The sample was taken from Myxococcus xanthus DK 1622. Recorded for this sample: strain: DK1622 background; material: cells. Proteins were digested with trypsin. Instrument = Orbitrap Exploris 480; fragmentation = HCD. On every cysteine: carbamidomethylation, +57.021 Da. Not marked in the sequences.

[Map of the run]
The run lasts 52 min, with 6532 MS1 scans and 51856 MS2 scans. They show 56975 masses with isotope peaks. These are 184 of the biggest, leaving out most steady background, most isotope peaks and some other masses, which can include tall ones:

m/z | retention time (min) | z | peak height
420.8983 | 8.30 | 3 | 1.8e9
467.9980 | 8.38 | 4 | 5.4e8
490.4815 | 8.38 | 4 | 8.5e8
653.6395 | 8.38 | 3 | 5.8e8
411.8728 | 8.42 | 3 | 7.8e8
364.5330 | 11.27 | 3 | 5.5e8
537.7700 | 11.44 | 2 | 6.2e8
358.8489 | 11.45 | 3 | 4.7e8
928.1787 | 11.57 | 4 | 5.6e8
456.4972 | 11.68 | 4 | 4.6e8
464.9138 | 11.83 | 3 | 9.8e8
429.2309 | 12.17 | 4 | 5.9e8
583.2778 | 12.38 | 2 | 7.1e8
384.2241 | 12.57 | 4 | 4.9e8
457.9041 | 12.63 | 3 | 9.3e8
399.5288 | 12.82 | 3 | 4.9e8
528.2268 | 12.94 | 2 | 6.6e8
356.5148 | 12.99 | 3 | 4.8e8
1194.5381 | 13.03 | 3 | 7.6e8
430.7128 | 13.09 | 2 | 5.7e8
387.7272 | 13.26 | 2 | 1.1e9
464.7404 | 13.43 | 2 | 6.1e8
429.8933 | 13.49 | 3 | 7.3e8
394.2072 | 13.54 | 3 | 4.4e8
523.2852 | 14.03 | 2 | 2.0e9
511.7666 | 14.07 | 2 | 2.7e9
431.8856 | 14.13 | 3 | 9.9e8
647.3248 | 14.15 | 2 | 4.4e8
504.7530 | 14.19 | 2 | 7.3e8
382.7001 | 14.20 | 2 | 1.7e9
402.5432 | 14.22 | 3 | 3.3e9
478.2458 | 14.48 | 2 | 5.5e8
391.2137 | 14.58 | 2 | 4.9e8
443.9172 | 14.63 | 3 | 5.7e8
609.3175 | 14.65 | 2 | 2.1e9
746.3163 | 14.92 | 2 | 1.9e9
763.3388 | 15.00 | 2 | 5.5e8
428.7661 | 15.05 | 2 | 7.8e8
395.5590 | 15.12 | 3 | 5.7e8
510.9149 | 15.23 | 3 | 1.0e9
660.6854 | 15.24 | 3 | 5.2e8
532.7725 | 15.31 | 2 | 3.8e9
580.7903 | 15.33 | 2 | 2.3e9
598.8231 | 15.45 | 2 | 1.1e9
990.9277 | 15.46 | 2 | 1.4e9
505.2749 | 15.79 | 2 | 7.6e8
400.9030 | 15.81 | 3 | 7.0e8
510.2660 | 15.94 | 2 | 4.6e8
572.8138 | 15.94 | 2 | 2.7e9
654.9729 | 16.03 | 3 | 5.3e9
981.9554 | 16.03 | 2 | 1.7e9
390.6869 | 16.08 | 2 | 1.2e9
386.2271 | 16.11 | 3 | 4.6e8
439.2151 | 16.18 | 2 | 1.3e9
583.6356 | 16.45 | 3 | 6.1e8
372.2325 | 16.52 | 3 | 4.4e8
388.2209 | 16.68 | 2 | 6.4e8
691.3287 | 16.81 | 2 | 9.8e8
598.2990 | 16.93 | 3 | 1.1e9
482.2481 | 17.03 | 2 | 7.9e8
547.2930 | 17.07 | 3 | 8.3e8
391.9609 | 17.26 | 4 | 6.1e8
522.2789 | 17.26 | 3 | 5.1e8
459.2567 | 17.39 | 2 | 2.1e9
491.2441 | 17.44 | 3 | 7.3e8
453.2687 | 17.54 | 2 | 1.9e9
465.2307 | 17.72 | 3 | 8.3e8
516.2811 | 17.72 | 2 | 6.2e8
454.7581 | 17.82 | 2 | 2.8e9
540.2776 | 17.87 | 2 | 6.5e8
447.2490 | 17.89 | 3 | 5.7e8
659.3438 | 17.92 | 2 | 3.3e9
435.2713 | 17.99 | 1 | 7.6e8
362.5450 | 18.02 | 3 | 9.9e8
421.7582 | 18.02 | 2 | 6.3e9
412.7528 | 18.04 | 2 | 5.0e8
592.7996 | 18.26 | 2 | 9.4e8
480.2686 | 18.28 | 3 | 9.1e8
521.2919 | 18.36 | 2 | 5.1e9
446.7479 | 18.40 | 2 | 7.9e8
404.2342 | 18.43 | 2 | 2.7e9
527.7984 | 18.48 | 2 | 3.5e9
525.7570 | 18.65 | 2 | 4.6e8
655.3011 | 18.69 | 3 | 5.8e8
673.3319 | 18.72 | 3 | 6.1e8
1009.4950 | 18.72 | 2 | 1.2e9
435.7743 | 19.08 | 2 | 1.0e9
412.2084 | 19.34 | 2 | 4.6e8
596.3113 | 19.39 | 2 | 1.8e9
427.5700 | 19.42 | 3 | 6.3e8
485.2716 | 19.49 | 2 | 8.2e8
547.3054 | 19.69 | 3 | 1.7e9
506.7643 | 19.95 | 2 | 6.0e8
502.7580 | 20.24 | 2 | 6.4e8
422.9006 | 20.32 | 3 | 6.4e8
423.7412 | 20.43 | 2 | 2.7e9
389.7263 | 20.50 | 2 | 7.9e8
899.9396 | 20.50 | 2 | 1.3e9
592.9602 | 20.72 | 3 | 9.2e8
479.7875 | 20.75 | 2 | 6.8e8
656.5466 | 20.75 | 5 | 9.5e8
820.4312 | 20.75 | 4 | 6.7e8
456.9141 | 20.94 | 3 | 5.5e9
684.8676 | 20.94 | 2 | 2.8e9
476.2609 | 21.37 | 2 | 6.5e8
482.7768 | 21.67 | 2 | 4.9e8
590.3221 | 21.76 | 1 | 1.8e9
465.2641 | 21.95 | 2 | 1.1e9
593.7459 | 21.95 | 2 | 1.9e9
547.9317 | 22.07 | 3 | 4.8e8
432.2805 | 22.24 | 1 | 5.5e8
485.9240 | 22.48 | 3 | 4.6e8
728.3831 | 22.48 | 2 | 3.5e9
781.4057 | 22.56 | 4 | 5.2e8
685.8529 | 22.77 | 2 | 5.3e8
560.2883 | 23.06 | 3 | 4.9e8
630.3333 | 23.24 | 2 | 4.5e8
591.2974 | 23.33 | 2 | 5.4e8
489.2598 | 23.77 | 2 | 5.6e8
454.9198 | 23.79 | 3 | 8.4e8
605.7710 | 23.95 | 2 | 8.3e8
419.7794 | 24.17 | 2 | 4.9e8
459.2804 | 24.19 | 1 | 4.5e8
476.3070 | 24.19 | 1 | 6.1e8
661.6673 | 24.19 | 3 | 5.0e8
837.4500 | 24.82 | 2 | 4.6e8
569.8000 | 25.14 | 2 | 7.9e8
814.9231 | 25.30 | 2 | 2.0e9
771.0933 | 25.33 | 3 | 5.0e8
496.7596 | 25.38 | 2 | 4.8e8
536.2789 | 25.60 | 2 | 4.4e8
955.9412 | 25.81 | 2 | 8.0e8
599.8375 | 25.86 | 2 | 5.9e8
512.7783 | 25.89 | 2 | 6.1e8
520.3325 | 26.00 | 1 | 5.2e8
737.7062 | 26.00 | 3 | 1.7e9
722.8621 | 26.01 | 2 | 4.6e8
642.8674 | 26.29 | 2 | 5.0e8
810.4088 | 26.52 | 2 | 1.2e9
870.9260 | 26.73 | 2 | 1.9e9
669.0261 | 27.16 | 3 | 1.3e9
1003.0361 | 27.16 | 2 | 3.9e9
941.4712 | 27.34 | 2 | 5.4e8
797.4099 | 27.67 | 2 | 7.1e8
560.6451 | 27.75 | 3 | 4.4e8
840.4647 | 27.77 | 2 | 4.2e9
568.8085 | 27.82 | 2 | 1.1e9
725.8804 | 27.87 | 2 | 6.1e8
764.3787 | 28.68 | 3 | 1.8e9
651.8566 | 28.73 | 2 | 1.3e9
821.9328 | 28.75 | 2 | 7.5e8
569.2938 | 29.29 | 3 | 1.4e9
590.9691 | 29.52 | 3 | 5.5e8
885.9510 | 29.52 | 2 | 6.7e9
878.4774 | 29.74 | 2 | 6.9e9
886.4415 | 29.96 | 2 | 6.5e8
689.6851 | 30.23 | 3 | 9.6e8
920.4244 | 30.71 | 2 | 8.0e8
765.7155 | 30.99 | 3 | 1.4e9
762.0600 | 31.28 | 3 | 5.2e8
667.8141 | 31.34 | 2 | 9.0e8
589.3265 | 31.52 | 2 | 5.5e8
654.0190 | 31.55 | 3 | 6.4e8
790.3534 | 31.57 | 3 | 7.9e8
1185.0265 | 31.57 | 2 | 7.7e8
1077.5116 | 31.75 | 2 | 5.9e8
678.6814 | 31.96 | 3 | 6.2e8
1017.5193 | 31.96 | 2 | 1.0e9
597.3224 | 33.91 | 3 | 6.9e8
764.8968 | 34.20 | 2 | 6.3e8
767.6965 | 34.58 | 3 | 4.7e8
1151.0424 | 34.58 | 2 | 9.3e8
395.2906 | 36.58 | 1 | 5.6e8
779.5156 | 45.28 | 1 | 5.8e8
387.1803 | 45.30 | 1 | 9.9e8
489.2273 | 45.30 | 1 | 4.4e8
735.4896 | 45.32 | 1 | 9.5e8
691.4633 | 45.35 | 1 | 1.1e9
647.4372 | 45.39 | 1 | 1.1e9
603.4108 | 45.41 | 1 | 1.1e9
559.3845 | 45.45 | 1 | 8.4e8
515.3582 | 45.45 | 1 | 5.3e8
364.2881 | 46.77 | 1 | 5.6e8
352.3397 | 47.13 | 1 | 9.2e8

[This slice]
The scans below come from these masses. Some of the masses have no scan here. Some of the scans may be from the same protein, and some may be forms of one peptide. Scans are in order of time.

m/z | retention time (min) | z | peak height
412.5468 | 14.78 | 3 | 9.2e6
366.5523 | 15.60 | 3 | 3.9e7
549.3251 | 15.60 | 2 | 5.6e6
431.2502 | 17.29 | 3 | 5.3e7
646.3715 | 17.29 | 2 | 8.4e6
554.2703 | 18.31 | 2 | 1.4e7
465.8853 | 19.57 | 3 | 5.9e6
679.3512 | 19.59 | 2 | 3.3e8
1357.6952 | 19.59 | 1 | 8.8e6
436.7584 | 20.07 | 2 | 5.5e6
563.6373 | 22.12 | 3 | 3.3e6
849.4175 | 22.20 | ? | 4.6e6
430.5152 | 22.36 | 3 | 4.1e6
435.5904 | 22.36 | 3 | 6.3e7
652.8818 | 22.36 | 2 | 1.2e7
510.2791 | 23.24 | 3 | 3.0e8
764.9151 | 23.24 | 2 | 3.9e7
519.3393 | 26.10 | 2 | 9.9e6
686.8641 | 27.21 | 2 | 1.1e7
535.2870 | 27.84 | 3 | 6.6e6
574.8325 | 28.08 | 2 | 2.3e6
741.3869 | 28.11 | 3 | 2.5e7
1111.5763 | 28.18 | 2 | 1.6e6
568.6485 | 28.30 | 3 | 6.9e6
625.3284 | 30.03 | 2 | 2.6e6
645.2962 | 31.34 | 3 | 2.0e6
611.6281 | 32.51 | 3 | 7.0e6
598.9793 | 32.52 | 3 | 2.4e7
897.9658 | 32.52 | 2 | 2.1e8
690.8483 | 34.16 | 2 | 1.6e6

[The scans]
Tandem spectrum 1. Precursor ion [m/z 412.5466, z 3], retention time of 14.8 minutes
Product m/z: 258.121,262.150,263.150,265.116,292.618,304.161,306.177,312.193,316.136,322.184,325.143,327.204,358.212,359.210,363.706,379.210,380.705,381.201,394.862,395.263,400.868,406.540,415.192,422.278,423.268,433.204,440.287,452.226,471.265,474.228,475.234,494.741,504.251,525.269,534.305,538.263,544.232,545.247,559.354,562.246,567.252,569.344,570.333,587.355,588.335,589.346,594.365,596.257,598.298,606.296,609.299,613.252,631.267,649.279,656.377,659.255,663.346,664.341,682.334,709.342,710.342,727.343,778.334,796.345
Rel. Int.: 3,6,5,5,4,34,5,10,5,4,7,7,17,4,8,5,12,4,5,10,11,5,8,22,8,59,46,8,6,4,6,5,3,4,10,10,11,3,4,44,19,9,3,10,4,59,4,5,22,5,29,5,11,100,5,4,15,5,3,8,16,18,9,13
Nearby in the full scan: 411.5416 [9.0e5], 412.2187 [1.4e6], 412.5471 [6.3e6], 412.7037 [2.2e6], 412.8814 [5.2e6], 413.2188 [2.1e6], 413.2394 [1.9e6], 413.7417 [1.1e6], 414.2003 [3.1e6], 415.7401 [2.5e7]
Matched peaks:
  304.16 y2 +ER
  433.20 y3 +E
  562.25 y4 +E
  649.28 y5 +S
  325.14 y5^2
  796.35 y6 +F
  327.20 b3 +KTP
  440.29 b4 +L
  587.36 b5 +F
  415.19 y3-H2O
  544.23 y4-H2O
  631.27 y5-H2O
  316.14 y5-H2O^2
  778.33 y6-H2O
  494.74 y8-H2O^2
  422.28 b4-H2O
  569.34 b5-H2O
  570.33 b5-NH3
  656.38 b6-H2O
  406.54 parent-H2O^3
  312.19 internal-TPL
  358.21 internal-PLF
ID: KTPLFSEEER (confident, 99%)

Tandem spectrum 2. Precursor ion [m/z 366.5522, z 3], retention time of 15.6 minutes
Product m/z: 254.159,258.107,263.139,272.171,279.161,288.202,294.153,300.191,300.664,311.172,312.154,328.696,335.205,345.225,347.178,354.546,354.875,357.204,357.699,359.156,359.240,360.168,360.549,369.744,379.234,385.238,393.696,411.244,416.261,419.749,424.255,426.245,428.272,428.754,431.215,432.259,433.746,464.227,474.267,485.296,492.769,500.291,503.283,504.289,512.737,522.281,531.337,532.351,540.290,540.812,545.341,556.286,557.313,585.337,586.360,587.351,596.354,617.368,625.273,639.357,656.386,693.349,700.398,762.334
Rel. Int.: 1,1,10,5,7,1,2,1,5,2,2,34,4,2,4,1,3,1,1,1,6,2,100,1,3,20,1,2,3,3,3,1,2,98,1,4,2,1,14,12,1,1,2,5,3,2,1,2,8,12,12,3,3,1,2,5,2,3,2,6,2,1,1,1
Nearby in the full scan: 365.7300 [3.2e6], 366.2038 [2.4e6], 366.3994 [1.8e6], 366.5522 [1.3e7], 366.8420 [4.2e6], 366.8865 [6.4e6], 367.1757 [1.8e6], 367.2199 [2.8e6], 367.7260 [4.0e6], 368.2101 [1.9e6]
Matched peaks:
  272.17 y2 +PR
  428.27 y3 +R
  557.31 y4 +E
  279.16 y4^2
  656.39 y5 +V
  328.70 y5^2
  385.24 y6^2 +L
  428.75 y7^2 +S
  485.30 y8^2 +L
  411.24 y3-NH3
  540.29 y4-NH3
  639.36 y5-NH3
  419.75 y7-H2O^2
  311.17 b3-H2O
  312.15 b3-NH3
  424.26 b4-H2O
  360.55 parent-H2O^3
  300.19 internal-SLV
ID: QLSLVERPR (confident, 99%)

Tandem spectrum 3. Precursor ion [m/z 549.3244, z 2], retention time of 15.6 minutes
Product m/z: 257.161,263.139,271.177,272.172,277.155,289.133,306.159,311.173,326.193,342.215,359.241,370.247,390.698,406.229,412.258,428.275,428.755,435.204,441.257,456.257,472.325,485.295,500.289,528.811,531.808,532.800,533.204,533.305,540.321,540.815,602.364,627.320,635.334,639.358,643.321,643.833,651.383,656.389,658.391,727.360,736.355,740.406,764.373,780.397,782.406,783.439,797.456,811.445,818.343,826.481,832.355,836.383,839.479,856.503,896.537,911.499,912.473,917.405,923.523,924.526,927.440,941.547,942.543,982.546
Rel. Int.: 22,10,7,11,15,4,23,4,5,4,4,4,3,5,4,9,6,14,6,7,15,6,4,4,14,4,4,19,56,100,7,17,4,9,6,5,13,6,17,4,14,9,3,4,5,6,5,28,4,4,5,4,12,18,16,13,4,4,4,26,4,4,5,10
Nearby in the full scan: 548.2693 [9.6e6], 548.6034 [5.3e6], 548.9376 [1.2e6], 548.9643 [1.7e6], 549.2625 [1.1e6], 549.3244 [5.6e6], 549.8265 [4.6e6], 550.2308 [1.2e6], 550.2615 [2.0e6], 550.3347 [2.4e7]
Same neutral mass as scan 2, in a different charge state and at about the same time. Shared peaks include that scan's y2, y3, y5, y7^2 and y8^2.
Matched peaks:
  272.17 y2 +PR
  428.28 y3 +R
  656.39 y5 +VE
  856.50 y7 +SL
  428.76 y7^2
  485.30 y8^2 +L
  826.48 b7
  923.52 b8 +P
  639.36 y5-NH3
  839.48 y7-NH3
  311.17 b3-H2O
  540.32 parent-H2O^2
  540.82 parent-NH3^2
ID: QLSLVERPR (confident, 99%)

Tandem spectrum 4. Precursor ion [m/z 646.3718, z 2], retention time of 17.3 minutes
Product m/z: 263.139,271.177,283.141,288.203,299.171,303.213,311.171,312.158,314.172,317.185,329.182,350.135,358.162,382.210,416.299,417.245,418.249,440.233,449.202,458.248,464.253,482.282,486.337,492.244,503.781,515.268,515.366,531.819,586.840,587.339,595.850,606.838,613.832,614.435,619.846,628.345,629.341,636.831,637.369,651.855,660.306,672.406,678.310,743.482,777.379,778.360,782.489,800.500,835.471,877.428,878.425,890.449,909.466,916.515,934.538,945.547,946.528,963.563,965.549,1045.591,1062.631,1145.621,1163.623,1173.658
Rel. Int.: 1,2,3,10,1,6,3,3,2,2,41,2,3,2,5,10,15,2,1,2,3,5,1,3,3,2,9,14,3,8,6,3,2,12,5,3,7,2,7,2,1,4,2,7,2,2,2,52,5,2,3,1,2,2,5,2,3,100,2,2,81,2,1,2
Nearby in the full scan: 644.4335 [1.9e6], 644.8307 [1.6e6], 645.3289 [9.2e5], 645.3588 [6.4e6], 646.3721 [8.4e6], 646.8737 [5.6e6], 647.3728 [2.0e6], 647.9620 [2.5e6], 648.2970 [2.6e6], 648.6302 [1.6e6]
Matched peaks:
  303.21 y2 +RK
  416.30 y3 +L
  515.37 y4 +V
  614.44 y5 +V
  743.48 y6 +E
  800.50 y7 +G
  963.56 y8 +Y
  482.28 y8^2
  1062.63 y9 +V
  531.82 y9^2
  595.85 y10^2 +Q
  329.18 b3 +TQV
  492.24 b4 +Y
  678.31 b6 +GE
  777.38 b7 +V
  782.49 y7-H2O
  945.55 y8-H2O
  946.53 y8-NH3
  1173.66 y10-NH3
  586.84 y10-H2O^2
  587.34 y10-NH3^2
  311.17 b3-H2O
  312.16 b3-NH3
  660.31 b6-H2O
  464.25 a4
  637.37 parent-H2O^2
  263.14 internal-VY
  350.14 internal-YGE
  449.20 internal-VYGE
ID: TQVYGEVVLRK (confident, 99%)

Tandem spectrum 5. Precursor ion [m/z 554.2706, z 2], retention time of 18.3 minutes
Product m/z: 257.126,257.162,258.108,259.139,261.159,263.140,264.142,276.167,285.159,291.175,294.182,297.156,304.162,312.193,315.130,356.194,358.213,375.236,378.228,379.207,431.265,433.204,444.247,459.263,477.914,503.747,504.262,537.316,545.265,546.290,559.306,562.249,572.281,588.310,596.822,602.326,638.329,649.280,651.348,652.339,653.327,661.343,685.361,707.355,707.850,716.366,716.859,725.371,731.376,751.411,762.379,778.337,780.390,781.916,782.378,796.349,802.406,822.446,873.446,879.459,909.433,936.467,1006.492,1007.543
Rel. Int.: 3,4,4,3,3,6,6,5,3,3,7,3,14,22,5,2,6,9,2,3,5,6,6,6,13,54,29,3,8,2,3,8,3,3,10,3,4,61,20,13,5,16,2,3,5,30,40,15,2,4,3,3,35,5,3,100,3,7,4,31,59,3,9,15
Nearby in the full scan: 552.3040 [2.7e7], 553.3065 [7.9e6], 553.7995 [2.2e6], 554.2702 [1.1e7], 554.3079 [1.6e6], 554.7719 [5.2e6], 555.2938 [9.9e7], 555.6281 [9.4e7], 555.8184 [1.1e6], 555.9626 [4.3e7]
Relative to scan 1, the neutral mass is about 128.09 Da lighter. The peaks in common include that scan's y2, y3, y4, y5 and y6. Moved by the same mass: that scan's b4 to 312.19 (b3 here), b5 to 459.26 (b4 here).
Matched peaks:
  304.16 y2 +ER
  433.20 y3 +E
  562.25 y4 +E
  649.28 y5 +S
  796.35 y6 +F
  909.43 y7 +L
  1006.49 y8 +P
  503.75 y8^2
  312.19 b3 +TPL
  459.26 b4 +F
  546.29 b5 +S
  778.34 y6-H2O
  294.18 b3-H2O
  431.27 a4
  545.27 parent-H2O^2
  261.16 internal-LF
  358.21 internal-PLF
ID: TPLFSEEER (confident, 99%)

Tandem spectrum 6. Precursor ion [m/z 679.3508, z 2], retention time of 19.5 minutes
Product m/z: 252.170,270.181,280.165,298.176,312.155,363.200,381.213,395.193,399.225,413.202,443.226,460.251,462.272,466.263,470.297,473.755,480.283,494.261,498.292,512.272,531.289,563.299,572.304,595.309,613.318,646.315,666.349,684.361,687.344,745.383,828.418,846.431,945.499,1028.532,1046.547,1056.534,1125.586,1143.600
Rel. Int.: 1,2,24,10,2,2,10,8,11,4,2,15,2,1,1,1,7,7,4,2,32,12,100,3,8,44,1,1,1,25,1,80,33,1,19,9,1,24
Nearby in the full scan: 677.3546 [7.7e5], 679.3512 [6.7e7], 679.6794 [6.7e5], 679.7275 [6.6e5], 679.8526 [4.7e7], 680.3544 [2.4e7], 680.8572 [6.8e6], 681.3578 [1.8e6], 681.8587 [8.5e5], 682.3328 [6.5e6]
Matched peaks:
  363.20 y3 +STR
  460.25 y4 +P
  531.29 y5 +A
  646.32 y6 +D
  745.38 y7 +V
  846.43 y8 +T
  945.50 y9 +V
  1046.55 y10 +T
  1143.60 y11 +P
  572.30 y11^2
  312.16 b3 +DVP
  413.20 b4 +T
  512.27 b5 +V
  613.32 b6 +T
  443.23 y4-NH3
  828.42 y8-H2O
  1028.53 y10-H2O
  1125.59 y11-H2O
  563.30 y11-H2O^2
  395.19 b4-H2O
  494.26 b5-H2O
  595.31 b6-H2O
  280.17 internal-VPT-H2O
  298.18 internal-VPT
  399.23 internal-PTVT
  498.29 internal-PTVTV
ID: DVPTVTVDAPSTR (confident, 99%)

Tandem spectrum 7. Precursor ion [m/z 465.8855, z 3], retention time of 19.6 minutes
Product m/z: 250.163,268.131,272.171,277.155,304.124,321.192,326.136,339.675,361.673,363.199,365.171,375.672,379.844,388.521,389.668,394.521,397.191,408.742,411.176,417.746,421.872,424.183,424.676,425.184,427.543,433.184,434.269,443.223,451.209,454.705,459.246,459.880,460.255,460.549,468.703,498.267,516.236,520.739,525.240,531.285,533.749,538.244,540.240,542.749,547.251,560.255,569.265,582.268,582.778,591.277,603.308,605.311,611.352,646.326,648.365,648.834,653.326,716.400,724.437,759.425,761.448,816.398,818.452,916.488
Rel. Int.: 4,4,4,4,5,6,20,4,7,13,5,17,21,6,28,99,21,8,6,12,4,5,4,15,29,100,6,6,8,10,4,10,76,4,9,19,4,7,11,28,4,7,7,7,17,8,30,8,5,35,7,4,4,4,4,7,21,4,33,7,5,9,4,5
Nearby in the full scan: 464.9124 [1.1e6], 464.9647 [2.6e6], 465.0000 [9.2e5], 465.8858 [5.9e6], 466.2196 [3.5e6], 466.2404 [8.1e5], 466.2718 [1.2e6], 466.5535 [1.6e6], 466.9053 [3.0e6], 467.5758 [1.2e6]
Matched peaks:
  363.20 y3 +STR
  460.26 y4 +P
  531.29 y5 +A
  542.75 y10^2
  591.28 y11^2 +P
  394.52 y11^3
  427.54 y12^3 +V
  443.22 y4-NH3
  533.75 y10-H2O^2
  582.27 y11-H2O^2
  459.88 parent-H2O^3
ID: DVPTVTVDAPSTR with a calcium ion in place of two protons (+37.947 Da) (unlocalised) (possible, 40%)

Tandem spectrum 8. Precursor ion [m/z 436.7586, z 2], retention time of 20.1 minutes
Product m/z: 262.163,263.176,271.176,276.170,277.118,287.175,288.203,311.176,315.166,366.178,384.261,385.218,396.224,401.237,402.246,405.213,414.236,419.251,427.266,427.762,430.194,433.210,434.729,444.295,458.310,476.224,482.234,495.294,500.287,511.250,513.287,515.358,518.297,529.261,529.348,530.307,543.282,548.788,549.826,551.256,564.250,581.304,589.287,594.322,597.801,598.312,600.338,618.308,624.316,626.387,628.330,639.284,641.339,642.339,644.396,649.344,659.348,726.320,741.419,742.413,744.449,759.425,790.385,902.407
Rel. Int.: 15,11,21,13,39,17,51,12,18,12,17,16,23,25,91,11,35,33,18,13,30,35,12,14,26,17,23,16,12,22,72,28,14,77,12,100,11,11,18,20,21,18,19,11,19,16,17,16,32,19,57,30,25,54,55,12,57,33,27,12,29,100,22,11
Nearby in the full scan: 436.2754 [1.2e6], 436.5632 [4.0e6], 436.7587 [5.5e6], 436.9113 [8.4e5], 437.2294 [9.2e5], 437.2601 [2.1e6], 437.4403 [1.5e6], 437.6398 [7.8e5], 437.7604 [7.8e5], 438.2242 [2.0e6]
Matched peaks:
  515.36 y5
  644.40 y6 +E
  759.43 y7 +D
  543.28 b5
  642.34 b6 +V
  741.42 b7 +V
  626.39 y6-H2O
  742.41 y7-NH3
ID: IDEGKVVL (confident, 99%)

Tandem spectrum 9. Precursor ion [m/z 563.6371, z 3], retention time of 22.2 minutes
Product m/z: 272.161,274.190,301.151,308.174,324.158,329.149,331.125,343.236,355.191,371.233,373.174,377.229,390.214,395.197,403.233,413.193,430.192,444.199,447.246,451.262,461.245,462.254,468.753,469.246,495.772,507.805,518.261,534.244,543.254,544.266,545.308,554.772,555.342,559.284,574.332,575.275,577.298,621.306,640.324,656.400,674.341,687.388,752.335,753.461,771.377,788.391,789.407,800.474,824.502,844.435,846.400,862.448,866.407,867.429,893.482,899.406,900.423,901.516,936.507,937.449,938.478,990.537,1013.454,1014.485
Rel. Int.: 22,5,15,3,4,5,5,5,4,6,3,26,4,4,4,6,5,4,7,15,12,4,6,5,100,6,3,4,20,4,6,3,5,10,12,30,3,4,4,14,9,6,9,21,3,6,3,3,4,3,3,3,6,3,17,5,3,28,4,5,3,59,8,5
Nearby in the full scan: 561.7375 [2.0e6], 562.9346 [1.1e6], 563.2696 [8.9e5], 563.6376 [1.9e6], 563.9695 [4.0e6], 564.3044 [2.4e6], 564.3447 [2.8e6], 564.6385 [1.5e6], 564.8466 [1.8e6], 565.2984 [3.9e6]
Matched peaks:
  447.25 y8^2
  990.54 y9 +P
  495.77 y9^2
  545.31 y10^2 +V
  329.15 b4
  430.19 b5 +T
  893.48 b10
  301.15 a4
  272.16 internal-TGL
  373.17 internal-GDVT
ID: GGDVTGLVPPNVHEGLK (probable, 90%)

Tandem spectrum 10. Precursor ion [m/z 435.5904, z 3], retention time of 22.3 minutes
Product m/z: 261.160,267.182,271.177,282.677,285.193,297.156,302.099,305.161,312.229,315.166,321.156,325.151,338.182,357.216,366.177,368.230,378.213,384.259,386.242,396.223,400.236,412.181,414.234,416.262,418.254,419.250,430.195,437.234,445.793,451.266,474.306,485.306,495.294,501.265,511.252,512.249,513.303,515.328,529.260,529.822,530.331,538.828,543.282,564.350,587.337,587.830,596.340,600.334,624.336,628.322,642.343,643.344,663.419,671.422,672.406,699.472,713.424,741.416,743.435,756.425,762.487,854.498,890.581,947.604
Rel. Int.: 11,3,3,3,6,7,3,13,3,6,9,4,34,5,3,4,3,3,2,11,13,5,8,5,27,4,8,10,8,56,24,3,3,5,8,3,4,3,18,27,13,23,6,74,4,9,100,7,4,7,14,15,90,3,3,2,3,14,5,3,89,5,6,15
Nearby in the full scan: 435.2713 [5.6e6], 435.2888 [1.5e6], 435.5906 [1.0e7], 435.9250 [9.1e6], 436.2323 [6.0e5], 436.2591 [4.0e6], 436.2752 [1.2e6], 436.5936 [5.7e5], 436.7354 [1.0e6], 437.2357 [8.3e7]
Compared with scan 8, the neutral mass is about 432.25 Da heavier. Shared peaks include that scan's b5, b6 and b7. Shifted by that mass: that scan's y5 to 947.60 (y8 here).
Matched peaks:
  338.18 y2 +YR
  451.27 y3 +L
  564.35 y4 +L
  282.68 y4^2
  663.42 y5 +V
  762.49 y6 +V
  890.58 y7 +K
  445.79 y7^2
  947.60 y8 +G
  474.31 y8^2
  538.83 y9^2 +E
  596.34 y10^2 +D
  543.28 b5
  642.34 b6 +V
  741.42 b7 +V
  854.50 b8 +L
  321.16 y2-NH3
  529.82 y9-H2O^2
  587.34 y10-H2O^2
  587.83 y10-NH3^2
  624.34 b6-H2O
  713.42 a7
  285.19 internal-GKV
  297.16 internal-EGK-H2O
  302.10 internal-DEG
  312.23 internal-VVL
  315.17 internal-EGK
  384.26 internal-GKVV
  414.23 internal-EGKV
  430.20 internal-DEGK
ID: IDEGKVVLLYR (confident, 99%)

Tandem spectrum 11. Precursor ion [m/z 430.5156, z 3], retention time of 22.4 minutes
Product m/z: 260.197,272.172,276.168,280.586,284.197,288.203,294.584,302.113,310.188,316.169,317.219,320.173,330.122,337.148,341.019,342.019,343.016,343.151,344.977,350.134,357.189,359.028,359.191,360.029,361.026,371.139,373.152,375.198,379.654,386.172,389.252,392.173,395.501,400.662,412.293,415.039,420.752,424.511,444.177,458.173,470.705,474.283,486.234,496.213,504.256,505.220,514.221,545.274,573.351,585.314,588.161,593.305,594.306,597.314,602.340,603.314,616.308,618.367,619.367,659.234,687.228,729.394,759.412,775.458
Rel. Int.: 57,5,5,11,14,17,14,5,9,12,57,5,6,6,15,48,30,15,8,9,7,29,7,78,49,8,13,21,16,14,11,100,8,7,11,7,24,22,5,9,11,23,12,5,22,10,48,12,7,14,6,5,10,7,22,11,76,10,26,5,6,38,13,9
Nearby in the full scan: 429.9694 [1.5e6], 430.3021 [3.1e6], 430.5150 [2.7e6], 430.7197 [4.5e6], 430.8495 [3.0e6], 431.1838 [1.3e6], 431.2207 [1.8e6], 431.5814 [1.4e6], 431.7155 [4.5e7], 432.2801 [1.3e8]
Matched peaks:
  375.20 y3 +EAR
  603.31 y5 +VE
  470.71 y8^2 +AE(ca)V
  514.22 y9^2 +S
  343.15 y9^3
  392.17 y10^3 +F
  350.13 b3 +DFS
  588.16 b5 +AE(ca)
  687.23 b6 +V
  357.19 y3-H2O
  486.23 y4-H2O
  505.22 y9-H2O^2
  659.23 a6
  424.51 parent-H2O^3
ID: DFSAEVVEEAR, carrying a calcium ion in place of two protons (+37.947 Da) at an undetermined site (possible, 40%)

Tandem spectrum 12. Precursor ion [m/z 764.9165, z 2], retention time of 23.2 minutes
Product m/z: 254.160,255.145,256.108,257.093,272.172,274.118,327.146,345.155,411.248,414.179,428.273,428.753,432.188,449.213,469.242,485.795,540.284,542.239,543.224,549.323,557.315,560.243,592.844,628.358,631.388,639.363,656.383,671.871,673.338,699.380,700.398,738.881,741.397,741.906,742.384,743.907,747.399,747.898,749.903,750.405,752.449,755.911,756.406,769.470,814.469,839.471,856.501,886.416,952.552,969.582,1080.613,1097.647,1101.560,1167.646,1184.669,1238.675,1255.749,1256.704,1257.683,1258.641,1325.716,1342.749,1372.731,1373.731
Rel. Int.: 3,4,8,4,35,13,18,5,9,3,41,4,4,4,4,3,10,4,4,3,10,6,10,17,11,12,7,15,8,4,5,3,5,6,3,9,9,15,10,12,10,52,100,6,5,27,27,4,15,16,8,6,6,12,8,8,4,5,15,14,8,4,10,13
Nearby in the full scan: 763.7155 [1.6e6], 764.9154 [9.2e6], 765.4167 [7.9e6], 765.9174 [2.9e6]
Against scan 2, this peptide measures about 431.18 Da heavier. Shared peaks include scan 2's y2, y3, y4, y5 and y7^2.
Matched peaks:
  272.17 y2 +PR
  428.27 y3 +R
  557.32 y4 +E
  656.38 y5 +V
  769.47 y6 +L
  856.50 y7 +S
  428.75 y7^2
  969.58 y8 +L
  1097.65 y9 +Q
  549.32 y9^2
  1184.67 y10 +S
  592.84 y10^2
  628.36 y11^2 +A
  1342.75 y12 +S
  671.87 y12^2
  274.12 b2 +WS
  345.16 b3 +A
  432.19 b4 +S
  560.24 b5 +Q
  673.34 b6 +L
  1101.56 b10
  254.16 y2-H2O
  255.15 y2-NH3
  411.25 y3-NH3
  540.28 y4-NH3
  639.36 y5-NH3
  752.45 y6-NH3
  839.47 y7-NH3
  952.55 y8-NH3
  1080.61 y9-NH3
  1167.65 y10-NH3
  1238.68 y11-NH3
  1325.72 y12-NH3
  256.11 b2-H2O
  327.15 b3-H2O
  414.18 b4-H2O
  542.24 b5-H2O
  543.22 b5-NH3
  755.91 parent-H2O^2
  756.41 parent-NH3^2
ID: WSASQLSLVERPR (confident, 99%)

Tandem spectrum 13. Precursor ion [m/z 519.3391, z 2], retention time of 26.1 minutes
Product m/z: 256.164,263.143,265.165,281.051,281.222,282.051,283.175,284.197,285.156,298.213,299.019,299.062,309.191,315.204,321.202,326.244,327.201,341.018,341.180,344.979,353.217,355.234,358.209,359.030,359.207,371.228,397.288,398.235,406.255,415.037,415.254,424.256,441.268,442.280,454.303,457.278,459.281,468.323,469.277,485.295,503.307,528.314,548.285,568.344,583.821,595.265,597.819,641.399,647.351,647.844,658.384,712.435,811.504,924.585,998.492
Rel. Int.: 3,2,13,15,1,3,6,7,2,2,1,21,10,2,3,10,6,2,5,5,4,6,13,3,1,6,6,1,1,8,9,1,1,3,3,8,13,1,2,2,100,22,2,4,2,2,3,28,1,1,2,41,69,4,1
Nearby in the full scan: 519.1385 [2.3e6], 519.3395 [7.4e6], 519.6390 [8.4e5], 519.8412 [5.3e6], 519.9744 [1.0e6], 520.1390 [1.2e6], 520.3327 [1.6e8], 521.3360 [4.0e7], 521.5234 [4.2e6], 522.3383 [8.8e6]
Matched peaks:
  358.21 y3 +NPK
  457.28 y4 +V
  528.31 y5 +A
  641.40 y6 +I
  321.20 y6^2
  712.44 y7 +A
  811.50 y8 +V
  406.26 y8^2
  924.59 y9 +I
  326.24 b3 +LIV
  341.18 y3-NH3
  256.16 internal-AIA
  284.20 internal-IVA
  285.16 internal-AVN
  355.23 internal-VAIA
ID: LIVAIAVNPK (confident, 99%)

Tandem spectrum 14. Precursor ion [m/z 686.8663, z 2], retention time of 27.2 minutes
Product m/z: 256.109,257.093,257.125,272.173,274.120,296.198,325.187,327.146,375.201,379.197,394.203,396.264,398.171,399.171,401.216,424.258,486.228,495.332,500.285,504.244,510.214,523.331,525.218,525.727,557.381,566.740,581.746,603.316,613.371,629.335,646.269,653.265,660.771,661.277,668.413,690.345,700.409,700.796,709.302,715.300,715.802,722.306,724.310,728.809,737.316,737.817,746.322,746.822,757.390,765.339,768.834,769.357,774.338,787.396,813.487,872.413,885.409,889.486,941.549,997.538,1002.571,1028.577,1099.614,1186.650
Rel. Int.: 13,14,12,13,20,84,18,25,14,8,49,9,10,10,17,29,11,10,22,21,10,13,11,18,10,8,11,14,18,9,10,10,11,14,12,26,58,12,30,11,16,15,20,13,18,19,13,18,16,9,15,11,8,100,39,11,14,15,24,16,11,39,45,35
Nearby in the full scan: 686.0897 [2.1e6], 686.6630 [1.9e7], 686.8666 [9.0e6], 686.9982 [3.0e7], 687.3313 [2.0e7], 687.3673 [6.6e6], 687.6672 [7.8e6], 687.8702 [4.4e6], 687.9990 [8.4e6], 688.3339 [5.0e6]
Relative to scan 12, this peptide measures about 156.10 Da lighter. The peaks in common include scan 12's b2. Shifted by that mass: that scan's y3 to 272.17 (y2 here), y4 to 401.22 (y3 here), y5 to 500.29 (y4 here), y6 to 613.37 (y5 here), y7 to 700.41 (y6 here).
Matched peaks:
  272.17 y2 +RP
  401.22 y3 +E
  500.29 y4 +V
  613.37 y5 +L
  700.41 y6 +S
  813.49 y7 +L
  941.55 y8 +Q
  1028.58 y9 +S
  1099.61 y10 +A
  1186.65 y11 +S
  274.12 b2 +WS
  629.34 b11^2
  256.11 b2-H2O
  327.15 b3-H2O
ID: WSASQLSLVERP (confident, 99%)

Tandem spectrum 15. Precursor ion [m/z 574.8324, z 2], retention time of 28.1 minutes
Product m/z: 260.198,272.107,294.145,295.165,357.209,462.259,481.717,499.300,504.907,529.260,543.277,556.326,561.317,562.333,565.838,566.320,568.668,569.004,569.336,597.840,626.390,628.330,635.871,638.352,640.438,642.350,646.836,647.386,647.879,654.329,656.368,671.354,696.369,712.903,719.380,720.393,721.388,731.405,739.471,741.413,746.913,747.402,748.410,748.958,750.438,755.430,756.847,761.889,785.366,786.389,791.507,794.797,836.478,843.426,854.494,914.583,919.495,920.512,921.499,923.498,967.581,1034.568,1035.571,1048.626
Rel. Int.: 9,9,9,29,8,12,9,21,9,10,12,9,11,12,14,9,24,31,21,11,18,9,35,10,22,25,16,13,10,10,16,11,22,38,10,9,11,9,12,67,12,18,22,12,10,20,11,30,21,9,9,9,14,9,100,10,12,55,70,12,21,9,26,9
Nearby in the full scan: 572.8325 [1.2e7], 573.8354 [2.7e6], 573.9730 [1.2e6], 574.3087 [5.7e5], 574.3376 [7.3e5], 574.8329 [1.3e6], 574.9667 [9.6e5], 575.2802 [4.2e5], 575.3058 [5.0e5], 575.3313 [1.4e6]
Compared with scan 10, the neutral mass is about 156.10 Da lighter. The peaks in common include scan 10's b5, b6, b7 and b8. Shifted by that mass: scan 10's y3 to 295.17 (y2 here), y8 to 791.51 (y7 here).
Matched peaks:
  295.17 y2 +LY
  791.51 y7
  1035.57 y9 +DE
  543.28 b5
  642.35 b6 +V
  741.41 b7 +V
  854.49 b8 +L
  967.58 b9 +L
  566.32 parent-NH3^2
ID: IDEGKVVLLY (confident, 99%)

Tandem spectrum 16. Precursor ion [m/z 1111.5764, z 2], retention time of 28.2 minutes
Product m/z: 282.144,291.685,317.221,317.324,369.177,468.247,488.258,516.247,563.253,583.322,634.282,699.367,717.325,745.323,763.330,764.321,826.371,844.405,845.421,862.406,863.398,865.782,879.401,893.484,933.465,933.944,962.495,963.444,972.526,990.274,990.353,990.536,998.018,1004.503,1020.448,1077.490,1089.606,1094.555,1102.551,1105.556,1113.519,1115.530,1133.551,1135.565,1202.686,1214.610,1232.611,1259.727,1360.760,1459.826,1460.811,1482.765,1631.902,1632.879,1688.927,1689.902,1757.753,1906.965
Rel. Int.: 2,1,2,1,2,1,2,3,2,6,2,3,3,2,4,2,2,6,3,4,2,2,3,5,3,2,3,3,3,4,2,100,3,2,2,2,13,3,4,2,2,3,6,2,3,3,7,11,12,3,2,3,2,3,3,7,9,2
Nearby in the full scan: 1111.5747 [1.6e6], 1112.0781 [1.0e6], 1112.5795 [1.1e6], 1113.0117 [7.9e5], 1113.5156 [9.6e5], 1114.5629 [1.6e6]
Compared with scan 9, this peptide measures about 533.25 Da heavier. Shared peaks include that scan's y9. Shifted by that mass: scan 9's b4 to 862.41 (b9 here), b5 to 963.44 (b10 here).
Matched peaks:
  317.22 y3 +GLK
  583.32 y5 +HE
  893.48 y8 +PNV
  990.54 y9 +P
  1089.61 y10 +V
  1202.69 y11 +L
  1259.73 y12 +G
  1360.76 y13 +T
  1459.83 y14 +V
  1631.90 y16 +GD
  1688.93 y17 +G
  763.33 b8
  862.41 b9 +V
  963.44 b10 +T
  1020.45 b11 +G
  1133.55 b12 +L
  1232.61 b13 +V
  972.53 y9-H2O
  282.14 b3-H2O
  369.18 b4-H2O
  516.25 b5-H2O
  745.32 b8-H2O
  1115.53 b12-H2O
  1214.61 b13-H2O
  1105.56 a12
  1102.55 parent-H2O^2
ID: EVASFGGDVTGLVPPNVHEGLK (confident, 99%)

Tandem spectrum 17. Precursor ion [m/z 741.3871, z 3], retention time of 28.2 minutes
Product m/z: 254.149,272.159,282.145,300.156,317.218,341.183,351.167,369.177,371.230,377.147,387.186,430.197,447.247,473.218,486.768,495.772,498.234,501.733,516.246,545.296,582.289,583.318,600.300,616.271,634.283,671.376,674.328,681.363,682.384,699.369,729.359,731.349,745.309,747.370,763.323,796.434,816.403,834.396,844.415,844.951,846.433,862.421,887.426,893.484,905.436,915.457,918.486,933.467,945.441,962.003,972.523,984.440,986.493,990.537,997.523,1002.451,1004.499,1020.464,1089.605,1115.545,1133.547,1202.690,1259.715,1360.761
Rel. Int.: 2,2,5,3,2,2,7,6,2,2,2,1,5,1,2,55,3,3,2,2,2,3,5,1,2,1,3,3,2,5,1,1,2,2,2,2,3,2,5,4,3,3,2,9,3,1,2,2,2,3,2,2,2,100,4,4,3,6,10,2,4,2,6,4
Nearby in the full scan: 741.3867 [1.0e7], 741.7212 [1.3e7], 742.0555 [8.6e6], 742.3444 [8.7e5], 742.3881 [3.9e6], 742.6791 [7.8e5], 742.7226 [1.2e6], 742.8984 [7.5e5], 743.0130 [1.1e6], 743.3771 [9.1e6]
The same neutral mass as scan 16, at another charge and at about the same time. Recurring here: scan 16's y3, y5, y8, y9, y10, y11, y12 and y13.
Matched peaks:
  317.22 y3 +GLK
  583.32 y5 +HE
  682.38 y6 +V
  796.43 y7 +N
  893.48 y8 +P
  447.25 y8^2
  990.54 y9 +P
  495.77 y9^2
  1089.61 y10 +V
  1202.69 y11 +L
  1259.72 y12 +G
  1360.76 y13 +T
  844.95 y17^2
  918.49 y18^2 +F
  962.00 y19^2 +S
  997.52 y20^2 +A
  300.16 b3 +EVA
  387.19 b4 +S
  763.32 b8
  1020.46 b11 +VTG
  1133.55 b12 +L
  972.52 y9-H2O
  486.77 y9-H2O^2
  282.15 b3-H2O
  369.18 b4-H2O
  516.25 b5-H2O
  745.31 b8-H2O
  945.44 b10-H2O
  1002.45 b11-H2O
  1115.55 b12-H2O
  272.16 a3
  371.23 internal-VTGL
  377.15 internal-FGGD
  674.33 internal-PPNVHE
ID: EVASFGGDVTGLVPPNVHEGLK (confident, 99%)

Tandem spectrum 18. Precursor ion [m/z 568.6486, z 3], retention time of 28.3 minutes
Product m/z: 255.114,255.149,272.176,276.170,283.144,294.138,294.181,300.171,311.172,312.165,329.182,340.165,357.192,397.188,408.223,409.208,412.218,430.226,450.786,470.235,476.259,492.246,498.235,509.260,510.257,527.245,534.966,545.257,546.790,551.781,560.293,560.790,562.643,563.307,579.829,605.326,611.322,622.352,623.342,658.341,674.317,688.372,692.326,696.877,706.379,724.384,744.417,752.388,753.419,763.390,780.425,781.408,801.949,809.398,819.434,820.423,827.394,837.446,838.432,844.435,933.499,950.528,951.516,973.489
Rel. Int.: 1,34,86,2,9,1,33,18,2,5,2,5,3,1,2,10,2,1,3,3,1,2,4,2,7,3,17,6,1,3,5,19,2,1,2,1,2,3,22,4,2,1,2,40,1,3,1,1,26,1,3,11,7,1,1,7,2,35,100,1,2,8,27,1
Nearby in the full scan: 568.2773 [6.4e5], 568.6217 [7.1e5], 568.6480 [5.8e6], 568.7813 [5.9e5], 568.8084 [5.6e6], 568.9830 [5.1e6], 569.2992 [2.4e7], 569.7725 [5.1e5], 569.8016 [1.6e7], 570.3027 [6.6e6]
Matched peaks:
  450.79 y7^2
  579.83 y9^2 +EE
  623.34 y10^2 +S
  696.88 y11^2 +F
  753.42 y12^2 +L
  801.95 y13^2 +P
  534.97 y13^3
  545.26 b9^2
  688.37 y11-NH3^2
  744.42 y12-H2O^2
  294.18 b3-H2O
  562.64 parent-H2O^3
ID: TPLFSEEERLTLIR (confident, 99%)
Probable second peptide in the scan: WLGGTLTNFK (2+, m/z 568.81): b2 300.17, b3 357.19, y3 408.22, y5 622.35, y7 780.43, y8 837.45, y9 950.53

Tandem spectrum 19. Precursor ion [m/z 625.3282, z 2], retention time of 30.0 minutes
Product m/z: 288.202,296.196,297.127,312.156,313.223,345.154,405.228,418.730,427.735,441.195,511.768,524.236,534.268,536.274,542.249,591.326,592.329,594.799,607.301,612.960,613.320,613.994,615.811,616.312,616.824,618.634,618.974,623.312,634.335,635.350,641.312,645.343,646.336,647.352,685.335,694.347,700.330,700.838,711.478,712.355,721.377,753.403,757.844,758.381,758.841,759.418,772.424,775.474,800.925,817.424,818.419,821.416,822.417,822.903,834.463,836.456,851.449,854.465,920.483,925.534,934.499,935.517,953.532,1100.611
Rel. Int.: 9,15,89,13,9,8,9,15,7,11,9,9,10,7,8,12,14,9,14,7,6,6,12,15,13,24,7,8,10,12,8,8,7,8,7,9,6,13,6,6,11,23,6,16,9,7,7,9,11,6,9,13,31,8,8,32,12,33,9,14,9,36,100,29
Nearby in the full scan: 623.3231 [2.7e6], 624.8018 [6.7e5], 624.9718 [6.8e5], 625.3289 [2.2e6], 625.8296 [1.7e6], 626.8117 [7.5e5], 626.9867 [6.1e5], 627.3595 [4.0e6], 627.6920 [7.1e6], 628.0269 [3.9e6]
Matched peaks:
  297.13 y2 +FM
  313.22 b3 +KLA
  854.47 b8
  427.74 b8^2
  953.53 b9 +V
  1100.61 b10 +F
  296.20 b3-NH3
  836.46 b8-H2O
  418.73 b8-H2O^2
  935.52 b9-H2O
  925.53 a9
  616.82 parent-NH3^2
  312.16 internal-PDV
  441.20 internal-PDVE
  542.25 internal-PDVET
  641.31 internal-PDVETV
ID: KLAPDVETVFM (confident, 99%)

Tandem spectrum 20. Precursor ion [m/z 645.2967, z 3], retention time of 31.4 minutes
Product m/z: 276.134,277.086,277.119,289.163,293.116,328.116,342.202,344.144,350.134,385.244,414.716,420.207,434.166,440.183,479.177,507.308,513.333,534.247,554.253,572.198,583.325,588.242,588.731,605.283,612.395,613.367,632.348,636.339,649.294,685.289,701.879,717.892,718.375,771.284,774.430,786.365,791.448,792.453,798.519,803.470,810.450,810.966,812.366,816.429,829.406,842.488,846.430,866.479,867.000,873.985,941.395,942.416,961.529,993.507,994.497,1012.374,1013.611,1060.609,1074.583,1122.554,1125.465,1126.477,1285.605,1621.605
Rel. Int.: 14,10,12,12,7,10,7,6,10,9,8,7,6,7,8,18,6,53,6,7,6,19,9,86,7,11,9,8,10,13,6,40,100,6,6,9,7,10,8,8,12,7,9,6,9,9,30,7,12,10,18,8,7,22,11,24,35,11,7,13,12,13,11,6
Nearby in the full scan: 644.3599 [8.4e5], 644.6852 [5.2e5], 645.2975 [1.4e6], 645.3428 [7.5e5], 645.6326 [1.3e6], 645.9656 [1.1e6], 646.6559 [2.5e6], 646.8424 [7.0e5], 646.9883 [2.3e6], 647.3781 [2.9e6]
Matched peaks:
  289.16 y2 +NR
  420.21 y3 +M
  534.25 y4 +N
  605.28 y5 +A
  718.38 y6 +L
  846.43 y7 +Q
  993.51 y8 +F
  1122.55 y9 +E
  1285.61 y10 +Y
  649.29 b6
  812.37 b7 +Y
  941.40 b8 +E
  829.41 y7-NH3
  276.13 internal-FQ
  277.12 internal-FE
  293.12 internal-EY
  350.13 internal-SDF
  440.18 internal-FEY
  479.18 internal-SDFE
ID: AVSDFEYEFQLANMNR (confident, 99%)

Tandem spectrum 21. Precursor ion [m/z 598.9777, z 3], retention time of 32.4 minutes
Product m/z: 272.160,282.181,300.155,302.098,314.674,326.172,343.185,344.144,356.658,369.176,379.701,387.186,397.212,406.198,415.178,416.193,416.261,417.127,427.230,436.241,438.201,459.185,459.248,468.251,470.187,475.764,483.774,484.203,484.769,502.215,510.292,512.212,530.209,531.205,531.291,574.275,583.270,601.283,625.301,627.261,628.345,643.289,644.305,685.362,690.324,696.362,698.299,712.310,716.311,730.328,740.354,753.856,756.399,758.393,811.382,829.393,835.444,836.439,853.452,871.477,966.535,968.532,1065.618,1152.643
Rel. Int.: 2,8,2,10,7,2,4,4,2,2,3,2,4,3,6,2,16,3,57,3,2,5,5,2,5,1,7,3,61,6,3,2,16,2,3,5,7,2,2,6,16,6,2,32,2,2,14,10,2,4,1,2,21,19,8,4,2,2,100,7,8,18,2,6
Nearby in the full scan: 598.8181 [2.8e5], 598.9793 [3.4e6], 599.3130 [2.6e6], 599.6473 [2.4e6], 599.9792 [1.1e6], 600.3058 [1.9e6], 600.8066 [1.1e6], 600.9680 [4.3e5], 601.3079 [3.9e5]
Matched peaks:
  416.26 y4
  531.29 y5 +D
  628.35 y6 +P
  314.67 y6^2
  685.36 y7 +G
  343.19 y7^2
  756.40 y8 +A
  853.45 y9 +P
  427.23 y9^2
  966.54 y10 +L
  483.77 y10^2
  1152.64 y12 +SV
  344.14 b3 +DID
  530.21 b5 +DA
  643.29 b6 +I
  730.33 b7 +S
  829.39 b8 +V
  835.44 y9-H2O
  712.31 b7-H2O
  811.38 b8-H2O
  502.22 a5
  272.16 internal-AIS
  282.18 internal-LPA
  300.16 internal-DAI
  302.10 internal-DDA
  387.19 internal-DAIS
  438.20 internal-PAGPD
ID: DIDDAISVLPAGPDGALR (confident, 99%)

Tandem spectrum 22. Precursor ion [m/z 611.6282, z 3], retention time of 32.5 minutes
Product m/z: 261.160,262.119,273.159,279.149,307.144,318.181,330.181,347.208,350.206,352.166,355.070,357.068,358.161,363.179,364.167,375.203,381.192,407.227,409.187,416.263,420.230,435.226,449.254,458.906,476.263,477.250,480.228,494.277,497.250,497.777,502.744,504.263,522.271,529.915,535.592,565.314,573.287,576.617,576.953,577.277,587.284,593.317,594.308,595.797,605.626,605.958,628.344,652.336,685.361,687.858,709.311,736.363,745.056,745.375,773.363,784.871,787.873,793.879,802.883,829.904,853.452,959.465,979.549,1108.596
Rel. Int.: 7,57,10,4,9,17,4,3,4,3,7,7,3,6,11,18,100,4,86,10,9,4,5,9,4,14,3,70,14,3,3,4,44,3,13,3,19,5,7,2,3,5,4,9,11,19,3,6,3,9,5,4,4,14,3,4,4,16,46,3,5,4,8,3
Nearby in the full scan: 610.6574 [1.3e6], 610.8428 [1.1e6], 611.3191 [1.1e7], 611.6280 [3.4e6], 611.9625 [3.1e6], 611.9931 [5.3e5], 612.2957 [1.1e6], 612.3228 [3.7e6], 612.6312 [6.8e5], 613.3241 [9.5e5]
Matched peaks: none made
ID: not identified

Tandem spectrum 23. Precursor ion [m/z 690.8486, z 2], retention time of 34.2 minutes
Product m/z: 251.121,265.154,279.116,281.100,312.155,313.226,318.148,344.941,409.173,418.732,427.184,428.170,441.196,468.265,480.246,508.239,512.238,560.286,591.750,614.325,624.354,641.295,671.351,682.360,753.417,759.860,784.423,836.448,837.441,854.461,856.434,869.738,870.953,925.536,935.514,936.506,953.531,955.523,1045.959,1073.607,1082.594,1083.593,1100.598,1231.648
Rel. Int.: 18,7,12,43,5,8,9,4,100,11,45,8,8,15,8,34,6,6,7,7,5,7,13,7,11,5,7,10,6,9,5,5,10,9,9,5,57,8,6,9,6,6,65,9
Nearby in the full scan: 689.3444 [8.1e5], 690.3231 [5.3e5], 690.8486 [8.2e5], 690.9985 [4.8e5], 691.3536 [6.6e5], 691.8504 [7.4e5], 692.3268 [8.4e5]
Compared with scan 19, this peptide measures about 131.04 Da heavier. The peaks in common include that scan's b3, b8, b9 and b10. Shifted by that mass: that scan's y2 to 428.17 (y3 here).
Matched peaks:
  281.10 y2 +MM
  428.17 y3 +F
  313.23 b3 +KLA
  753.42 b7
  854.46 b8 +T
  953.53 b9 +V
  1100.60 b10 +F
  1231.65 b11 +M
  836.45 b8-H2O
  837.44 b8-NH3
  418.73 b8-H2O^2
  935.51 b9-H2O
  936.51 b9-NH3
  468.27 b9-H2O^2
  1082.59 b10-H2O
  1083.59 b10-NH3
  925.54 a9
  251.12 internal-FM-CO
  279.12 internal-FM
  312.16 internal-PDV
ID: KLAPDVETVFMM (confident, 99%)

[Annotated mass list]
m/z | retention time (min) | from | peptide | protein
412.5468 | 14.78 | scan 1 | KTPLFSEEER | coaD
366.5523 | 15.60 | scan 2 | QLSLVERPR | exoribonuclease II (Q1DGB6)
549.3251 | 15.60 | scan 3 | QLSLVERPR | exoribonuclease II (Q1DGB6)
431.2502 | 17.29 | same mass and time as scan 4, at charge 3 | TQVYGEVVLRK | exoribonuclease II (Q1DGB6)
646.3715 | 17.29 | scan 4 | TQVYGEVVLRK | exoribonuclease II (Q1DGB6)
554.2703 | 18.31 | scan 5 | TPLFSEEER | coaD
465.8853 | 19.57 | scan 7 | DVPTVTVDAPSTR, carrying a calcium ion in place of two protons (+37.947 Da) at an undetermined site (only a guess) | exoribonuclease II (Q1DGB6), if the peptide is right
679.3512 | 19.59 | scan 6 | DVPTVTVDAPSTR | exoribonuclease II (Q1DGB6)
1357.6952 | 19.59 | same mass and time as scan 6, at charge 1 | DVPTVTVDAPSTR | exoribonuclease II (Q1DGB6)
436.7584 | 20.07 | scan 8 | IDEGKVVL | exoribonuclease II (Q1DGB6)
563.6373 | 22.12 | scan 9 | GGDVTGLVPPNVHEGLK | coaD
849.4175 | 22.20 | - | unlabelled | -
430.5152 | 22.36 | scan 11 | DFSAEVVEEAR and a calcium ion in place of two protons (+37.947 Da), position not fixed by the fragments (only a guess) | exoribonuclease II (Q1DGB6), if the peptide is right
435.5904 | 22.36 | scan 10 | IDEGKVVLLYR | exoribonuclease II (Q1DGB6)
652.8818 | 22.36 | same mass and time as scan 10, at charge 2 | IDEGKVVLLYR | exoribonuclease II (Q1DGB6)
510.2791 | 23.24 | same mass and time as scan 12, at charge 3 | WSASQLSLVERPR | exoribonuclease II (Q1DGB6)
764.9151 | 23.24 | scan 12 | WSASQLSLVERPR | exoribonuclease II (Q1DGB6)
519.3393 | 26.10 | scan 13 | LIVAIAVNPK | coaD
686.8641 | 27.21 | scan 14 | WSASQLSLVERP | exoribonuclease II (Q1DGB6)
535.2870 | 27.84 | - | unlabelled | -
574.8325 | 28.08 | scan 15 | IDEGKVVLLY | exoribonuclease II (Q1DGB6)
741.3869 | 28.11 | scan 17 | EVASFGGDVTGLVPPNVHEGLK | coaD
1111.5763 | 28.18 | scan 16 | EVASFGGDVTGLVPPNVHEGLK | coaD
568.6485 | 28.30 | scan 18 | TPLFSEEERLTLIR | coaD
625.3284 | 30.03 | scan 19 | KLAPDVETVFM | coaD
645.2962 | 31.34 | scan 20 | AVSDFEYEFQLANMNR | coaD
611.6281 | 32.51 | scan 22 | unlabelled | -
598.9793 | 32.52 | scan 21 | DIDDAISVLPAGPDGALR | exoribonuclease II (Q1DGB6)
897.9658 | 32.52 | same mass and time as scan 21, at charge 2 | DIDDAISVLPAGPDGALR | exoribonuclease II (Q1DGB6)
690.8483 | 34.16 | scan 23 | KLAPDVETVFMM | coaD

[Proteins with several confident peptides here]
- Scans 1, 5, 9, 13, 16, 17, 18, 19, 20 and 23: 9 peptides of Phosphopantetheine adenylyltransferase (coaD, Q1D6Z1). These scans cover residues 31-55, 90-117 and 132-153 of its 160 residues.
- Scans 2, 3, 4, 6, 8, 10, 12, 14, 15 and 21: 9 peptides of exoribonuclease II (MXAN_0024, Q1DGB6). These scans cover residues 65-88, 123-133 and 181-211 of its 631 residues. Scans 7 and 11 may belong here too.